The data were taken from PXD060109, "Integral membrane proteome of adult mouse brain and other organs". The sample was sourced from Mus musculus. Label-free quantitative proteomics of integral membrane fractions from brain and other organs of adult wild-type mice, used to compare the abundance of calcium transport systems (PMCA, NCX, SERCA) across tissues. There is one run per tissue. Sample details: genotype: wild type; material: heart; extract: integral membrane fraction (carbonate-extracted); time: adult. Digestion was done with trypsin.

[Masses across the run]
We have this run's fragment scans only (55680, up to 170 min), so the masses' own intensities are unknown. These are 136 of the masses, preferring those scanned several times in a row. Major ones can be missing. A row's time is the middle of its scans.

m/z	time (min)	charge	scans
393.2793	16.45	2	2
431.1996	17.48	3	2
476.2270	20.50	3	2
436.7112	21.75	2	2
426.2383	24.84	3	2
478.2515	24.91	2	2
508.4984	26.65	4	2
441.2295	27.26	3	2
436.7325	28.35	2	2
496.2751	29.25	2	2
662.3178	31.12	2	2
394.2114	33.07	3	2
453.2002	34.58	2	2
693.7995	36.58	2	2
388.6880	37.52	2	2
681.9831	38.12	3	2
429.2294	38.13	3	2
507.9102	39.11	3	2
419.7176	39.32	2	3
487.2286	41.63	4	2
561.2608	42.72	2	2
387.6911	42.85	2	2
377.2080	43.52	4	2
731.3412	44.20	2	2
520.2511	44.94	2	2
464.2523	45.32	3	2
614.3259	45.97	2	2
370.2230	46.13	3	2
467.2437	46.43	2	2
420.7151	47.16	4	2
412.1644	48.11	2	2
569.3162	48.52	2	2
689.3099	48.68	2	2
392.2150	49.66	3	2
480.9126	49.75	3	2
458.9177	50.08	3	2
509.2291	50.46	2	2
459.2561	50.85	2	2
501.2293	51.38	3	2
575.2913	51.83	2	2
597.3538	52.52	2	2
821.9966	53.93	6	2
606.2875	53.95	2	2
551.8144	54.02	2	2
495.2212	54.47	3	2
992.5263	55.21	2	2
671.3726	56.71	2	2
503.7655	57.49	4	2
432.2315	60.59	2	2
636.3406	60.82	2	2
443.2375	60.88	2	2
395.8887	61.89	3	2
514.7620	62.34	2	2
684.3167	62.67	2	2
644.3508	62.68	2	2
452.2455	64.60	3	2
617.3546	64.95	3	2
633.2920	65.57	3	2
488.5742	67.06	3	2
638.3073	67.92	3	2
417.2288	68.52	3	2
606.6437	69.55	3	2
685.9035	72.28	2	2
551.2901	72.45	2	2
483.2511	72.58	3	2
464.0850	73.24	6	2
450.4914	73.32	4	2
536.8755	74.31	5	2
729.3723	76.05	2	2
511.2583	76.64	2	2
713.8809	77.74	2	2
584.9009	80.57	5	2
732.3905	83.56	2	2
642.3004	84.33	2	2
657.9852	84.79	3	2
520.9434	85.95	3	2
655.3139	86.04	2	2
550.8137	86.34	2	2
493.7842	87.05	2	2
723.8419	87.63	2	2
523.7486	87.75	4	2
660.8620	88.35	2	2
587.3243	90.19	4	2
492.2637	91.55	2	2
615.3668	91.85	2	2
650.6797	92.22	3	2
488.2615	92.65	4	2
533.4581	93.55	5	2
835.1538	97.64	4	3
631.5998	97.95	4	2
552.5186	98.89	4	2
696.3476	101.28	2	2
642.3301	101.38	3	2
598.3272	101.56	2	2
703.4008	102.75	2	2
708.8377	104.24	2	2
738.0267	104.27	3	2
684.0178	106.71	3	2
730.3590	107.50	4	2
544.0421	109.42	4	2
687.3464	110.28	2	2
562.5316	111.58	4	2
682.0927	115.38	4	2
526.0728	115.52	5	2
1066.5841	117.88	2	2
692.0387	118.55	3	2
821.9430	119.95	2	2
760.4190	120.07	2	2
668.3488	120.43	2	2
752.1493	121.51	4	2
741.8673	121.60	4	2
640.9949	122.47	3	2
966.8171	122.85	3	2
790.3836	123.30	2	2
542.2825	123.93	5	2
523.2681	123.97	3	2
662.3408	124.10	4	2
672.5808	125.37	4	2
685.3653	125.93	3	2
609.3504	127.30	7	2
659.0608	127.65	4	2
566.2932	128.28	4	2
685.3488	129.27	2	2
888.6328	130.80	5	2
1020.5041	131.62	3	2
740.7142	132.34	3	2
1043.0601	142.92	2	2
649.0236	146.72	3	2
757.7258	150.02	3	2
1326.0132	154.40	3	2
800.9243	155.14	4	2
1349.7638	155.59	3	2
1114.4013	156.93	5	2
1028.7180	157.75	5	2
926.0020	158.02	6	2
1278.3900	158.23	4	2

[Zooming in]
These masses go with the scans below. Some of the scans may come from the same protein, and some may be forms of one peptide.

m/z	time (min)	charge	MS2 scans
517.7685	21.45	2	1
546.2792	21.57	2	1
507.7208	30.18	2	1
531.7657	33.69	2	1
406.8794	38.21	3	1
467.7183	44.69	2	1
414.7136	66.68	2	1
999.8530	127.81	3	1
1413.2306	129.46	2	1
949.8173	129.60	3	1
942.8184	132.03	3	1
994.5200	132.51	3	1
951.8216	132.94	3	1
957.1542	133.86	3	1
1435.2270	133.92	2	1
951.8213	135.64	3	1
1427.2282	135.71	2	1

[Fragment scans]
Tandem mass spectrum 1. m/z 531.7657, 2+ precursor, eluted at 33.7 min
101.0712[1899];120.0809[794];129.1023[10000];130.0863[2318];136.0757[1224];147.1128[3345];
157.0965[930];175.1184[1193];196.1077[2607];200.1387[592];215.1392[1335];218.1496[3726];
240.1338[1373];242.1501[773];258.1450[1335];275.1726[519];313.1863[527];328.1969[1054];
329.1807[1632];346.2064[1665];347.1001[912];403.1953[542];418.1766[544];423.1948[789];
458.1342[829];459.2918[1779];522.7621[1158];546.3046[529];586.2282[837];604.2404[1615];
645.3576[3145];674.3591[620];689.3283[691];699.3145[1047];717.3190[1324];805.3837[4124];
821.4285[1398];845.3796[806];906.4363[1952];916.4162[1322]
Potential peptides:
* (fo)-KTC(cam)DALQAK (90%)
From: NAD(P) transhydrogenase, mitochondrial (Nnt, Q61941)
Ion assignments: 101.0712: Imm-Q; 129.1023: a1; 130.0863: y1-NH3; 147.1128: y1; 157.0965: b1; 200.1387: y2-H2O; 218.1496: y2; 240.1338: b2-H2O; 242.1501: internal-LQ; 258.1450: b2; 313.1863: internal-ALQ; 328.1969: y3-H2O; 329.1807: y3-NH3; 346.2064: y3; 347.1001: internal-C(cam)DA; 403.1953: y7 2+; 418.1766: b3; 423.1948: b7 2+; 459.2918: y4; 522.7621: precursor-H2O 2+; 586.2282: b5-H2O; 604.2404: b5; 645.3576: y6; 689.3283: a6; 699.3145: b6-H2O; 717.3190: b6; 805.3837: y7; 845.3796: b7; 906.4363: y8; 916.4162: b8

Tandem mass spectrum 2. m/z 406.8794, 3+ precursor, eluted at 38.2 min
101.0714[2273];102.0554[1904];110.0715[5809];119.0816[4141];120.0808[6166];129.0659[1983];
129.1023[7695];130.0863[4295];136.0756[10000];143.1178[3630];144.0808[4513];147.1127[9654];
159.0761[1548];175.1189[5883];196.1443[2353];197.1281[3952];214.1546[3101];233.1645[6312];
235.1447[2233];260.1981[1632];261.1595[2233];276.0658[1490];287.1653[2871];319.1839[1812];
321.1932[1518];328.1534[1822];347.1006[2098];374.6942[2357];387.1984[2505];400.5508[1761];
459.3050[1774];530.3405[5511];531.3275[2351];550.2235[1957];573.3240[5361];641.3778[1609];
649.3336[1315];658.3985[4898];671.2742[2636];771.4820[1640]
Potential peptides:
* TC(cam)DALQAK(cam)VR (75%)
From: NAD(P) transhydrogenase, mitochondrial (Nnt, Q61941), if the peptide is right
Ion assignments: 101.0714: Imm-Q; 175.1189: y1; 321.1932: y5-NH3 2+; 459.3050: y3; 530.3405: y4; 641.3778: y5-NH3; 658.3985: y5; 771.4820: y6

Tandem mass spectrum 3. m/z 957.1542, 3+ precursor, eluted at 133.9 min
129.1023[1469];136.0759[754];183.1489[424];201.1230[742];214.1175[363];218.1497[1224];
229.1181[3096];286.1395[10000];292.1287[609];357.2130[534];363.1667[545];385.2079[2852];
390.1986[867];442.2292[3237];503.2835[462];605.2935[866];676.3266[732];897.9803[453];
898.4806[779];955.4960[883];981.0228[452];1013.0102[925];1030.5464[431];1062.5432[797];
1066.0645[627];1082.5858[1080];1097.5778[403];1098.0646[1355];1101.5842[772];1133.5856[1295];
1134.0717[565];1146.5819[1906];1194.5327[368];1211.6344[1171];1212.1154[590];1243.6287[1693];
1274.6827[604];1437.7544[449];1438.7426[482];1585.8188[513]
Potential peptides:
* (fo)-SLGVGYAAVDNPIFYKPNTAM(ox)LLGDAK (75%)
* S(fo)LGVGYAAVDNPIFYKPNTAM(ox)LLGDAK (5%)
* (fo)-SLGVGYAAVDNPIFYKP(ox)NTAMLLGDAK (5%)
From: NAD(P) transhydrogenase, mitochondrial (Nnt, Q61941)
Ion assignments, taking the likeliest candidate: 129.1023: y1-H2O; 136.0759: Imm-Y; 201.1230: a2; 214.1175: internal-GVG; 218.1497: y2; 229.1181: b2; 286.1395: b3; 292.1287: internal-GYA; 357.2130: a4; 363.1667: internal-GYAA; 385.2079: b4; 390.1986: y4; 442.2292: b5; 503.2835: y5; 605.2935: b6; 676.3266: b7; 897.9803: y16 2+; 898.4806: y16 2+ M+1; 1082.5858: y11-CH4SO; 1146.5819: y11; 1274.6827: y12

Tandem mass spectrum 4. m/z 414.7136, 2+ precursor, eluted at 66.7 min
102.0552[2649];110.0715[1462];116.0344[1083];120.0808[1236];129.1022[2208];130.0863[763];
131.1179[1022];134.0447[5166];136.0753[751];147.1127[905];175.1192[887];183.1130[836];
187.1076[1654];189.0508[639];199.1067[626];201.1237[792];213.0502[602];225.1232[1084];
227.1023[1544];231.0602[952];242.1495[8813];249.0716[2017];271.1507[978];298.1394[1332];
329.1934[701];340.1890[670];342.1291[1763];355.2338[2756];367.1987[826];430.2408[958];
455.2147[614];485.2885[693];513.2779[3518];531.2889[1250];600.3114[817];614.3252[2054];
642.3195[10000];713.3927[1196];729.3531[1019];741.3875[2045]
Potential peptides:
* DSLPSGPR (90%)
From: Transport and Golgi organization protein 1 homolog (Mia3, Q8BI84)
Ion assignments: 175.1192: y1; 298.1394: b3-H2O; 329.1934: y3; 513.2779: y5; 713.3927: y7

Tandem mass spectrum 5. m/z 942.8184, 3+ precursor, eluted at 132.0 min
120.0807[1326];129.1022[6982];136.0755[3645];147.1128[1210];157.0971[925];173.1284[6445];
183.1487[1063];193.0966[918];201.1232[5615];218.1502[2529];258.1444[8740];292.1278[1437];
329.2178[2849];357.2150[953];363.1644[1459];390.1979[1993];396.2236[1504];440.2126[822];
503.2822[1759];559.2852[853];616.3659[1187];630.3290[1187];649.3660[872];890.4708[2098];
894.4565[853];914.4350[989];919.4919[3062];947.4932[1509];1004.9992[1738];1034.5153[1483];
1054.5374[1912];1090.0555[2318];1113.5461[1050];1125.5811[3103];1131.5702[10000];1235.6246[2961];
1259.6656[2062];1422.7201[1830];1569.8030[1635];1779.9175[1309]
Potential peptides:
* SLGVGYAAVDNPIFYKPN(deam)TAMLLGDAK (99%)
From: NAD(P) transhydrogenase, mitochondrial (Nnt, Q61941)
Ion assignments: 120.0807: Imm-F; 129.1022: y1-H2O; 136.0755: Imm-Y; 147.1128: y1; 157.0971: internal-GV; 173.1284: a2; 201.1232: b2; 218.1502: y2; 258.1444: b3; 292.1278: internal-GYA; 329.2178: a4; 357.2150: b4; 363.1644: internal-GYAA; 390.1979: y4; 396.2236: b5-H2O; 440.2126: internal-DNPI; 503.2822: y5; 559.2852: b6-H2O; 616.3659: y6; 630.3290: y12 2+; 649.3660: internal-PIFYK; 890.4708: y16 2+; 919.4919: y9; 947.4932: y17 2+; 1004.9992: b19 2+; 1034.5153: y10; 1054.5374: y19 2+; 1090.0555: y20 2+; 1113.5461: y11-H2O; 1125.5811: y21 2+; 1131.5702: y11; 1235.6246: y23 2+; 1259.6656: y12; 1422.7201: y13; 1569.8030: y14; 1779.9175: y16

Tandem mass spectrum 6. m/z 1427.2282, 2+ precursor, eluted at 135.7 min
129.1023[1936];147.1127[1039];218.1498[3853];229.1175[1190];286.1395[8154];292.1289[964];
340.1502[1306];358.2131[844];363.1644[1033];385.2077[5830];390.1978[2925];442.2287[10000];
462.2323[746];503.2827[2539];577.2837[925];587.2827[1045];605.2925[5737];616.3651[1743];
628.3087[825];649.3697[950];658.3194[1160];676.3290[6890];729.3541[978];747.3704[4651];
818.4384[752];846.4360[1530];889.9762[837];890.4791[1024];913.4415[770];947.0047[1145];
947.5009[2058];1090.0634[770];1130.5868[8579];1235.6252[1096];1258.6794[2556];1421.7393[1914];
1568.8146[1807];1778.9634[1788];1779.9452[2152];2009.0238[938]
Relative to scan 5, this peptide measures about 27.01 Da heavier. Recurring here: scan 5's y1, y2, y4, y5 and y6.
Potential peptides:
* (fo)-SLGVGYAAVDNPIFYKPNTAMLLGDAK (90%)
From: NAD(P) transhydrogenase, mitochondrial (Nnt, Q61941)
Ion assignments: 129.1023: y1-H2O; 147.1127: y1; 218.1498: y2; 229.1175: b2; 286.1395: b3; 292.1289: internal-GYA; 358.2131: internal-PIF; 363.1644: internal-GYAA; 385.2077: b4; 390.1978: y4; 442.2287: b5; 503.2827: y5; 587.2827: b6-H2O; 605.2925: b6; 616.3651: y6; 628.3087: internal-PNTAML; 649.3697: internal-PIFYK; 658.3194: b7-H2O; 676.3290: b7; 729.3541: b8-H2O; 747.3704: b8; 818.4384: y8; 846.4360: b9; 889.9762: y16 2+; 890.4791: y16 2+ M+1; 947.0047: y17 2+; 947.5009: y17 2+ M+1; 1130.5868: y11; 1258.6794: y12; 1421.7393: y13; 1568.8146: y14; 1778.9634: y16

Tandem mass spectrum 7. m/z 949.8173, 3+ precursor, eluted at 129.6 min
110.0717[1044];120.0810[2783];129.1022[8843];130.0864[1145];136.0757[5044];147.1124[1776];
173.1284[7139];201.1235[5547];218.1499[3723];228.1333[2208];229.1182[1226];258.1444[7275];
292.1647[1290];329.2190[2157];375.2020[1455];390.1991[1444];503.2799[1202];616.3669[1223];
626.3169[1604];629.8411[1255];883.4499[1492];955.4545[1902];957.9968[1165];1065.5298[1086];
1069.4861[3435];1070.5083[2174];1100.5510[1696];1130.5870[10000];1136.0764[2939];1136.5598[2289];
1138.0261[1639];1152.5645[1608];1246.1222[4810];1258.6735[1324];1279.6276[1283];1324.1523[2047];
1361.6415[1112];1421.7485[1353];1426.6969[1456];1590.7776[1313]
Against scan 6, the neutral mass is about 6.01 Da lighter. Recurring here: scan 6's y1, y2, y4, y5, y6, y11, y12 and y13.
Potential peptides:
* SLGVGYAAVDNPIFYKPNTAMLLGDAK and a sodium ion in place of a proton (+21.982 Da), position not fixed by the fragments (90%)
From: NAD(P) transhydrogenase, mitochondrial (Nnt, Q61941)
Ion assignments: 120.0810: Imm-F; 129.1022: y1-H2O; 130.0864: y1-NH3; 136.0757: Imm-Y; 147.1124: y1; 173.1284: a2; 201.1235: b2; 218.1499: y2; 258.1444: b3; 292.1647: internal-YK; 390.1991: y4; 503.2799: y5; 616.3669: y6; 629.8411: y12 2+; 955.4545: b10; 1069.4861: b11; 1100.5510: y20 2+; 1130.5870: y11; 1136.0764: y21 2+; 1246.1222: y23 2+; 1258.6735: y12; 1279.6276: b13; 1324.1523: y25 2+; 1421.7485: y13; 1426.6969: b14

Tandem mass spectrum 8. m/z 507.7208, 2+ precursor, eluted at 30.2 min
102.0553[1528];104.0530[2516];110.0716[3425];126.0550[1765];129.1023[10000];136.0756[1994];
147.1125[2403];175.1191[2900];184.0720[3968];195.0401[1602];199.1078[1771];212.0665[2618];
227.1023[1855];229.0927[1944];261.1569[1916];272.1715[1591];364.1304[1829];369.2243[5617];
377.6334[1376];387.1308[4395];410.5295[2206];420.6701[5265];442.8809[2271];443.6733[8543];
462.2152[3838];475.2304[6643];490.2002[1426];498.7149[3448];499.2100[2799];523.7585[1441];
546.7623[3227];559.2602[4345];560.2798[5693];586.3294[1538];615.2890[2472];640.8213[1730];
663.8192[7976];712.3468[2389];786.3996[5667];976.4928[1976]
Potential peptides: unassigned

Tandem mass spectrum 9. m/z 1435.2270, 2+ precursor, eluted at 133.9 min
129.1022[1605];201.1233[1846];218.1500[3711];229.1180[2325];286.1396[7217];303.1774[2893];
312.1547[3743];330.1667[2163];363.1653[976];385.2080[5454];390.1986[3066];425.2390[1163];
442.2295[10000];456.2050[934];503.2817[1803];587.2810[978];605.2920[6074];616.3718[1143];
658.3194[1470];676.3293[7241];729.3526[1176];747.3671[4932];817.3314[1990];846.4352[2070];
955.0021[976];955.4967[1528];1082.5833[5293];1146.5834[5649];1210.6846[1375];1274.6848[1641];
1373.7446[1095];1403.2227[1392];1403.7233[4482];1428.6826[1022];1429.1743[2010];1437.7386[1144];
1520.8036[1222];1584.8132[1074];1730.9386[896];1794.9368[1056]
Compared with scan 6, this peptide measures about 16.00 Da heavier. Recurring here: that scan's b6, b7, b8, b9, y2, y4, y5 and y6. Moved by the same mass: scan 6's y11 to 1146.5834, y12 to 1274.6848, y13 to 1437.7386, y14 to 1584.8132, y16 to 1794.9368.
Potential peptides:
* (fo)-SLGVGYAAVDNPIFYKPNTAM(ox)LLGDAK (85%)
From: NAD(P) transhydrogenase, mitochondrial (Nnt, Q61941)
Ion assignments: 129.1022: y1-H2O; 201.1233: a2; 218.1500: y2; 229.1180: b2; 286.1396: b3; 363.1653: internal-GYAA; 385.2080: b4; 390.1986: y4; 442.2295: b5; 503.2817: y5; 587.2810: b6-H2O; 605.2920: b6; 616.3718: y6; 658.3194: b7-H2O; 676.3293: b7; 729.3526: b8-H2O; 747.3671: b8; 846.4352: b9; 955.0021: y17 2+; 955.4967: y17 2+ M+1; 1082.5833: y11-CH4SO; 1146.5834: y11; 1210.6846: y12-CH4SO; 1274.6848: y12; 1373.7446: y13-CH4SO; 1403.2227: precursor-CH4SO 2+; 1403.7233: precursor-CH4SO 2+ M+1; 1437.7386: y13; 1520.8036: y14-CH4SO; 1584.8132: y14; 1730.9386: y16-CH4SO; 1794.9368: y16

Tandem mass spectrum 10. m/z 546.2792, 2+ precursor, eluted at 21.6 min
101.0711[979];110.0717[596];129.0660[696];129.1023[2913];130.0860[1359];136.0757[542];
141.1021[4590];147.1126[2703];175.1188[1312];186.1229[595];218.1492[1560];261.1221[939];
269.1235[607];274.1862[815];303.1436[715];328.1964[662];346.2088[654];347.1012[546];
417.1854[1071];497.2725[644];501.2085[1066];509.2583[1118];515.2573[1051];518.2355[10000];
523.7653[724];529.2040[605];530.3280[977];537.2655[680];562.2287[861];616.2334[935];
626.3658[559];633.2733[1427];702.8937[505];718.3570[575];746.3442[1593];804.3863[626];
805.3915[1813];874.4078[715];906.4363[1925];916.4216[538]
Against scan 1, this peptide measures about 29.03 Da heavier. Shared peaks include that scan's y1, y2, y3, y7 and y8. Shifted by that mass: scan 1's b5 to 633.2733, b6 to 746.3442, b7 to 874.4078.
Potential peptides:
* K(cam)TC(cam)DALQAK (85%)
* (cam)-KTC(cam)DALQAK (5%)
From: NAD(P) transhydrogenase, mitochondrial (Nnt, Q61941)
Ion assignments, taking the likeliest candidate: 101.0711: Imm-Q; 129.1023: y1-H2O; 130.0860: y1-NH3; 147.1126: y1; 218.1492: y2; 328.1964: y3-H2O; 346.2088: y3; 347.1012: internal-C(cam)DA; 530.3280: y5; 537.2655: precursor-H2O 2+; 562.2287: b4; 616.2334: b5-NH3; 633.2733: b5; 718.3570: a6; 746.3442: b6; 805.3915: y7; 874.4078: b7; 906.4363: y8

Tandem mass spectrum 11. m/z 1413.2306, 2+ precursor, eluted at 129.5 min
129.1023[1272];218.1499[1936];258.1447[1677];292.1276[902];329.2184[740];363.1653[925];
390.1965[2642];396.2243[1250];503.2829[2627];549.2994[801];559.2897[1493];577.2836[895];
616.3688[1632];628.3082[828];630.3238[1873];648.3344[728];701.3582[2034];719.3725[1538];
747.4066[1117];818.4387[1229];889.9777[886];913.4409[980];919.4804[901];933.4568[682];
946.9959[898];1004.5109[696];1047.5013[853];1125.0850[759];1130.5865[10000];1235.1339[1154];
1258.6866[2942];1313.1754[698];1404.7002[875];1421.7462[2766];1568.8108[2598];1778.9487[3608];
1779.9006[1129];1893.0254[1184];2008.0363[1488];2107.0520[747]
Against scan 5, this peptide measures about 0.99 Da lighter. Recurring here: that scan's b3, y2, y4, y5, y6 and y9. Shifted by that mass, divided by the ion's charge: scan 5's b19 2+ to 1004.5109, y11 to 1130.5865, y12 to 1258.6866, y13 to 1421.7462, y14 to 1568.8108.
Potential peptides:
* SLGVGYAAVDNPIFYKPNTAMLLGDAK (99%)
From: NAD(P) transhydrogenase, mitochondrial (Nnt, Q61941)
Ion assignments: 129.1023: y1-H2O; 218.1499: y2; 258.1447: b3; 292.1276: internal-GYA; 363.1653: internal-GYAA; 390.1965: y4; 396.2243: b5-H2O; 503.2829: y5; 559.2897: b6-H2O; 616.3688: y6; 628.3082: internal-PNTAML; 630.3238: b7-H2O; 648.3344: b7; 701.3582: b8-H2O; 719.3725: b8; 747.4066: y7; 818.4387: b9; 889.9777: y16 2+; 919.4804: y9; 933.4568: b10; 946.9959: y17 2+; 1004.5109: b19 2+; 1047.5013: b11; 1125.0850: y21 2+; 1130.5865: y11; 1235.1339: y23 2+; 1258.6866: y12; 1313.1754: y25 2+; 1404.7002: b14; 1421.7462: y13; 1568.8108: y14; 1778.9487: y16; 2008.0363: b19

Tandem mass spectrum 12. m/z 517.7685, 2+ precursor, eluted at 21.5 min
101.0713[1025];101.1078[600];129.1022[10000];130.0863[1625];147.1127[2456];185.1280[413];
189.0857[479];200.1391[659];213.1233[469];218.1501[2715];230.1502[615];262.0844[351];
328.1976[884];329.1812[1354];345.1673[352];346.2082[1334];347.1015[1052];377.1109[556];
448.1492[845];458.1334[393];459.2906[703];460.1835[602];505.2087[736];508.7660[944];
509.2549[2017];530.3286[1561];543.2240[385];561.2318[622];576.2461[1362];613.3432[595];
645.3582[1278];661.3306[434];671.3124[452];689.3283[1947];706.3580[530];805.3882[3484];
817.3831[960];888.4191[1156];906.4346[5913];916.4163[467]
Against scan 10, this peptide measures about 57.02 Da lighter. Recurring here: scan 10's y1, y2, y3, y5, y7 and y8. Shifted by that mass: scan 10's b4 to 505.2087, b5 to 576.2461, b6 to 689.3283, b7 to 817.3831.
Potential peptides:
* KTC(cam)DALQAK (99%)
From: NAD(P) transhydrogenase, mitochondrial (Nnt, Q61941)
Ion assignments: 101.0713: Imm-Q; 101.1078: a1; 129.1022: y1-H2O; 130.0863: y1-NH3; 147.1127: y1; 185.1280: internal-AL; 200.1391: y2-H2O; 213.1233: b2-NH3; 218.1501: y2; 230.1502: b2; 262.0844: internal-TC(cam); 328.1976: y3-H2O; 329.1812: y3-NH3; 345.1673: b6 2+; 346.2082: y3; 347.1015: internal-C(cam)DA; 377.1109: internal-TC(cam)D; 448.1492: internal-TC(cam)DA; 459.2906: y4; 460.1835: internal-C(cam)DAL; 505.2087: b4; 508.7660: precursor-H2O 2+; 509.2549: precursor-NH3 2+; 530.3286: y5; 576.2461: b5; 645.3582: y6; 661.3306: a6; 671.3124: b6-H2O; 689.3283: b6; 805.3882: y7; 817.3831: b7; 888.4191: b8; 906.4346: y8

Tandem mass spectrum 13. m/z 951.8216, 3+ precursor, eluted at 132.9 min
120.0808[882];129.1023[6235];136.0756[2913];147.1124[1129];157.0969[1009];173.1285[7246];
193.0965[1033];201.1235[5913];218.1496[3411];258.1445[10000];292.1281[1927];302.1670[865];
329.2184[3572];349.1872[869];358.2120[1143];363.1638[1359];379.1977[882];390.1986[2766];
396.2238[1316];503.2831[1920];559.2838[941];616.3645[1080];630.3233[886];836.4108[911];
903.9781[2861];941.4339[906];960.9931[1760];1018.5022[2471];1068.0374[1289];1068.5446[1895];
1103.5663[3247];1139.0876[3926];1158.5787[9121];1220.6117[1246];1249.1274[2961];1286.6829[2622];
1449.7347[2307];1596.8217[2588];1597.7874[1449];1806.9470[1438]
The same neutral mass as scan 6, in a different charge state, but 3 min earlier. A modification may sit on another residue here, which would move the fragments between the two sites. Recurring here: scan 6's y1, y2, y4, y5 and y6.
Potential peptides:
* SLGVGYAAVDNPIFYKPNT(fo)AMLLGDAK (80%)
From: NAD(P) transhydrogenase, mitochondrial (Nnt, Q61941), if the peptide is right
Ion assignments: 120.0808: Imm-F; 129.1023: y1-H2O; 136.0756: Imm-Y; 147.1124: y1; 157.0969: internal-GV; 173.1285: a2; 201.1235: b2; 218.1496: y2; 258.1445: b3; 292.1281: internal-GYA; 358.2120: internal-PIF; 363.1638: internal-GYAA; 390.1986: y4; 396.2238: b5-H2O; 503.2831: y5; 559.2838: b6-H2O; 616.3645: y6; 630.3233: b7-H2O; 903.9781: y16 2+; 960.9931: y17 2+; 1018.5022: b19 2+; 1068.0374: y19 2+; 1068.5446: y19 2+ M+1; 1103.5663: y20 2+; 1139.0876: y21 2+; 1158.5787: y11; 1220.6117: y22 2+; 1249.1274: y23 2+; 1286.6829: y12; 1449.7347: y13; 1596.8217: y14; 1806.9470: y16

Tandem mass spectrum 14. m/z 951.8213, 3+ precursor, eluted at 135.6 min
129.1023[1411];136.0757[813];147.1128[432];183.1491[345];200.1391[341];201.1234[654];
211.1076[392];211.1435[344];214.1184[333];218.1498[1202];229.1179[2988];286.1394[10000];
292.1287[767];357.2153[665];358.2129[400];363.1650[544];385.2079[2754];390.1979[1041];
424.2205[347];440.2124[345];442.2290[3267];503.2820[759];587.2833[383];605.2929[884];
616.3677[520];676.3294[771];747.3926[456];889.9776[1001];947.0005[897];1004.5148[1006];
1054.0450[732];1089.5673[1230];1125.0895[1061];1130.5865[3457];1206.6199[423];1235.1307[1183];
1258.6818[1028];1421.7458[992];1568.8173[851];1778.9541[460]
The same neutral mass as scan 6, at another charge and at about the same time. The peaks in common include that scan's y6, y11, y12, y13, y14, y16, y16 2+ and y17 2+.
Potential peptides:
* (fo)-SLGVGYAAVDNPIFYKPNTAMLLGDAK (80%)
* S(fo)LGVGYAAVDNPIFYKPNTAMLLGDAK (10%)
From: NAD(P) transhydrogenase, mitochondrial (Nnt, Q61941)
Ion assignments, taking the likeliest candidate: 129.1023: y1-H2O; 136.0757: Imm-Y; 147.1128: y1; 183.1491: internal-PI-CO; 200.1391: y2-H2O; 201.1234: a2; 211.1076: b2-H2O; 211.1435: internal-PI; 214.1184: internal-GVG; 218.1498: y2; 229.1179: b2; 286.1394: b3; 292.1287: internal-GYA; 357.2153: a4; 358.2129: internal-PIF; 363.1650: internal-GYAA; 385.2079: b4; 390.1979: y4; 424.2205: b5-H2O; 440.2124: internal-DNPI; 442.2290: b5; 503.2820: y5; 587.2833: b6-H2O; 605.2929: b6; 616.3677: y6; 676.3294: b7; 889.9776: y16 2+; 947.0005: y17 2+; 1004.5148: y18 2+; 1089.5673: y20 2+; 1125.0895: y21 2+; 1130.5865: y11; 1206.6199: y22 2+; 1235.1307: y23 2+; 1258.6818: y12; 1421.7458: y13; 1568.8173: y14; 1778.9541: y16

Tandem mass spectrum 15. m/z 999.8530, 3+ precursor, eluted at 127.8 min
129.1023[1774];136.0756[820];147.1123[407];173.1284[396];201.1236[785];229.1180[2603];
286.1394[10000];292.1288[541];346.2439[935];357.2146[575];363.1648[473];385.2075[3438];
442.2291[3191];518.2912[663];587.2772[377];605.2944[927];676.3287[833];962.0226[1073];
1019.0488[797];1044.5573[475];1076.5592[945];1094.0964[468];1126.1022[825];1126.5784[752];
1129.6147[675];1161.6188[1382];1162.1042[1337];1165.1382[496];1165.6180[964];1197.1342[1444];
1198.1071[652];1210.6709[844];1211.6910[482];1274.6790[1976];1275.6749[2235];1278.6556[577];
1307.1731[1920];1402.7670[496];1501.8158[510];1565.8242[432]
Compared with scan 9, this peptide measures about 128.10 Da heavier. Shared peaks include that scan's b2, b3, b4, b5, b6 and b7. Shifted by that mass: that scan's y2 to 346.2439 (y3 here), y4 to 518.2912 (y5 here), y11 to 1274.6790 (y12 here), y12 to 1402.7670 (y13 here), y13 to 1565.8242 (y14 here).
Potential peptides:
* (fo)-SLGVGYAAVDNPIFYKPNTAM(ox)LLGDAKK (80%)
* S(fo)LGVGYAAVDNPIFYKPNTAM(ox)LLGDAKK (10%)
From: NAD(P) transhydrogenase, mitochondrial (Nnt, Q61941)
Ion assignments, taking the likeliest candidate: 129.1023: y1-H2O; 136.0756: Imm-Y; 147.1123: y1; 201.1236: a2; 229.1180: b2; 286.1394: b3; 292.1288: internal-GYA; 346.2439: y3; 357.2146: a4; 363.1648: internal-GYAA; 385.2075: b4; 442.2291: b5; 518.2912: y5; 587.2772: b6-H2O; 605.2944: b6; 676.3287: b7; 962.0226: y17 2+; 1019.0488: y18 2+; 1044.5573: y19-CH4SO 2+; 1076.5592: y19 2+; 1094.0964: y20-CH4SO 2+; 1126.1022: y20 2+; 1129.6147: y21-CH4SO 2+; 1161.6188: y21 2+; 1197.1342: y22 2+; 1210.6709: y12-CH4SO; 1274.6790: y12; 1275.6749: y12 M+1; 1278.6556: y23 2+; 1307.1731: y24 2+; 1402.7670: y13; 1565.8242: y14

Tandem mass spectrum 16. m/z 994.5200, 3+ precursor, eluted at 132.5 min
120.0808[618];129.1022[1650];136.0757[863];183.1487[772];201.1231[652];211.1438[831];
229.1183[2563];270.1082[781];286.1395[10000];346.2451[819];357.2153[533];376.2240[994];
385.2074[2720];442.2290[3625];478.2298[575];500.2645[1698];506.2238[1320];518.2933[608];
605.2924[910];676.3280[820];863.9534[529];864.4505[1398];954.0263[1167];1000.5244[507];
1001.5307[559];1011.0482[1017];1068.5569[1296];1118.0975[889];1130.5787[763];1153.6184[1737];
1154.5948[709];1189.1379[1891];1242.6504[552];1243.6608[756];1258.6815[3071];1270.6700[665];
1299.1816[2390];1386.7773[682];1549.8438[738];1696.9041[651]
Against scan 6, this peptide measures about 128.10 Da heavier. Recurring here: that scan's b2, b3, b4, b5, b6 and b7. Moved by the same mass: scan 6's y2 to 346.2451 (y3 here), y4 to 518.2933 (y5 here), y11 to 1258.6815 (y12 here), y12 to 1386.7773 (y13 here), y13 to 1549.8438 (y14 here).
Potential peptides:
* (fo)-SLGVGYAAVDNPIFYKPNTAMLLGDAKK (80%)
* S(fo)LGVGYAAVDNPIFYKPNTAMLLGDAKK (5%)
From: NAD(P) transhydrogenase, mitochondrial (Nnt, Q61941)
Ion assignments, taking the likeliest candidate: 120.0808: Imm-F; 129.1022: y1-H2O; 136.0757: Imm-Y; 183.1487: internal-PI-CO; 201.1231: a2; 211.1438: internal-PI; 229.1183: b2; 286.1395: b3; 346.2451: y3; 357.2153: a4; 385.2074: b4; 442.2290: b5; 518.2933: y5; 605.2924: b6; 676.3280: b7; 954.0263: y17 2+; 1011.0482: y18 2+; 1068.5569: y19 2+; 1118.0975: y20 2+; 1153.6184: y21 2+; 1189.1379: y22 2+; 1258.6815: y12; 1270.6700: y23 2+; 1299.1816: y24 2+; 1386.7773: y13; 1549.8438: y14; 1696.9041: y15

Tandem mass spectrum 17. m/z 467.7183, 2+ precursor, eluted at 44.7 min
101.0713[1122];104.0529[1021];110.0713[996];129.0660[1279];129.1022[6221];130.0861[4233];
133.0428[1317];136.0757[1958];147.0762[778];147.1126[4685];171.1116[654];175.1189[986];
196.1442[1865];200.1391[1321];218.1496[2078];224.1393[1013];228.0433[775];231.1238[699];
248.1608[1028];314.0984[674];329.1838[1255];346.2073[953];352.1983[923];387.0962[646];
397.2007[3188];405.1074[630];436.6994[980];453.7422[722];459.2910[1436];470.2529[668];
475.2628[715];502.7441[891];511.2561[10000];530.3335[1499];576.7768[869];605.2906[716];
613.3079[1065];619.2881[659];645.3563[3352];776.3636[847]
Compared with scan 1, the neutral mass is about 128.09 Da lighter. The peaks in common include scan 1's y1, y2, y3, y4 and y6.
Potential peptides:
* (fo)-TC(cam)DALQAK (85%)
From: NAD(P) transhydrogenase, mitochondrial (Nnt, Q61941)
Ion assignments: 101.0713: Imm-Q; 129.1022: y1-H2O; 130.0861: y1-NH3; 133.0428: Imm-C(cam); 147.1126: y1; 200.1391: y2-H2O; 218.1496: y2; 329.1838: y3-NH3; 346.2073: y3; 387.0962: b3-H2O; 405.1074: b3; 459.2910: y4; 530.3335: y5; 645.3563: y6

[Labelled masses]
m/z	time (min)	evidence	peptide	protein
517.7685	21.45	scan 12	KTC(cam)DALQAK	Nnt
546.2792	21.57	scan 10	K(cam)TC(cam)DALQAK (site uncertain)	Nnt
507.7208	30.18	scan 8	unassigned	-
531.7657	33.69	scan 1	(fo)-KTC(cam)DALQAK	Nnt
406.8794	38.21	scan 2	TC(cam)DALQAK(cam)VR (uncertain)	Nnt, if the peptide is right
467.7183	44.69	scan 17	(fo)-TC(cam)DALQAK	Nnt
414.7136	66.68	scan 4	DSLPSGPR	Mia3
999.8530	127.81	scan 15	(fo)-SLGVGYAAVDNPIFYKPNTAM(ox)LLGDAKK (site uncertain)	Nnt
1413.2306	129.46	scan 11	SLGVGYAAVDNPIFYKPNTAMLLGDAK	Nnt
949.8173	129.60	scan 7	SLGVGYAAVDNPIFYKPNTAMLLGDAK plus a sodium ion in place of a proton (+21.982 Da), site not determined	Nnt
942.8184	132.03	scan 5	SLGVGYAAVDNPIFYKPN(deam)TAMLLGDAK	Nnt
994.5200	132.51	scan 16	(fo)-SLGVGYAAVDNPIFYKPNTAMLLGDAKK (site uncertain)	Nnt
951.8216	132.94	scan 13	SLGVGYAAVDNPIFYKPNT(fo)AMLLGDAK (uncertain)	Nnt, if the peptide is right
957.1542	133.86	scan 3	(fo)-SLGVGYAAVDNPIFYKPNTAM(ox)LLGDAK (site uncertain)	Nnt
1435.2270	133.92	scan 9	(fo)-SLGVGYAAVDNPIFYKPNTAM(ox)LLGDAK	Nnt
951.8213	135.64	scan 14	(fo)-SLGVGYAAVDNPIFYKPNTAMLLGDAK (site uncertain)	Nnt
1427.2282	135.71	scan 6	(fo)-SLGVGYAAVDNPIFYKPNTAMLLGDAK	Nnt

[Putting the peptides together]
- Scans 1, 3, 5, 6, 7, 9, 10, 11, 12, 14, 15, 16 and 17: 4 peptides of NAD(P) transhydrogenase, mitochondrial (Nnt, Q61941). These scans cover residues 1044-1079 of its 1086 residues. Scans 2 and 13 may belong here too.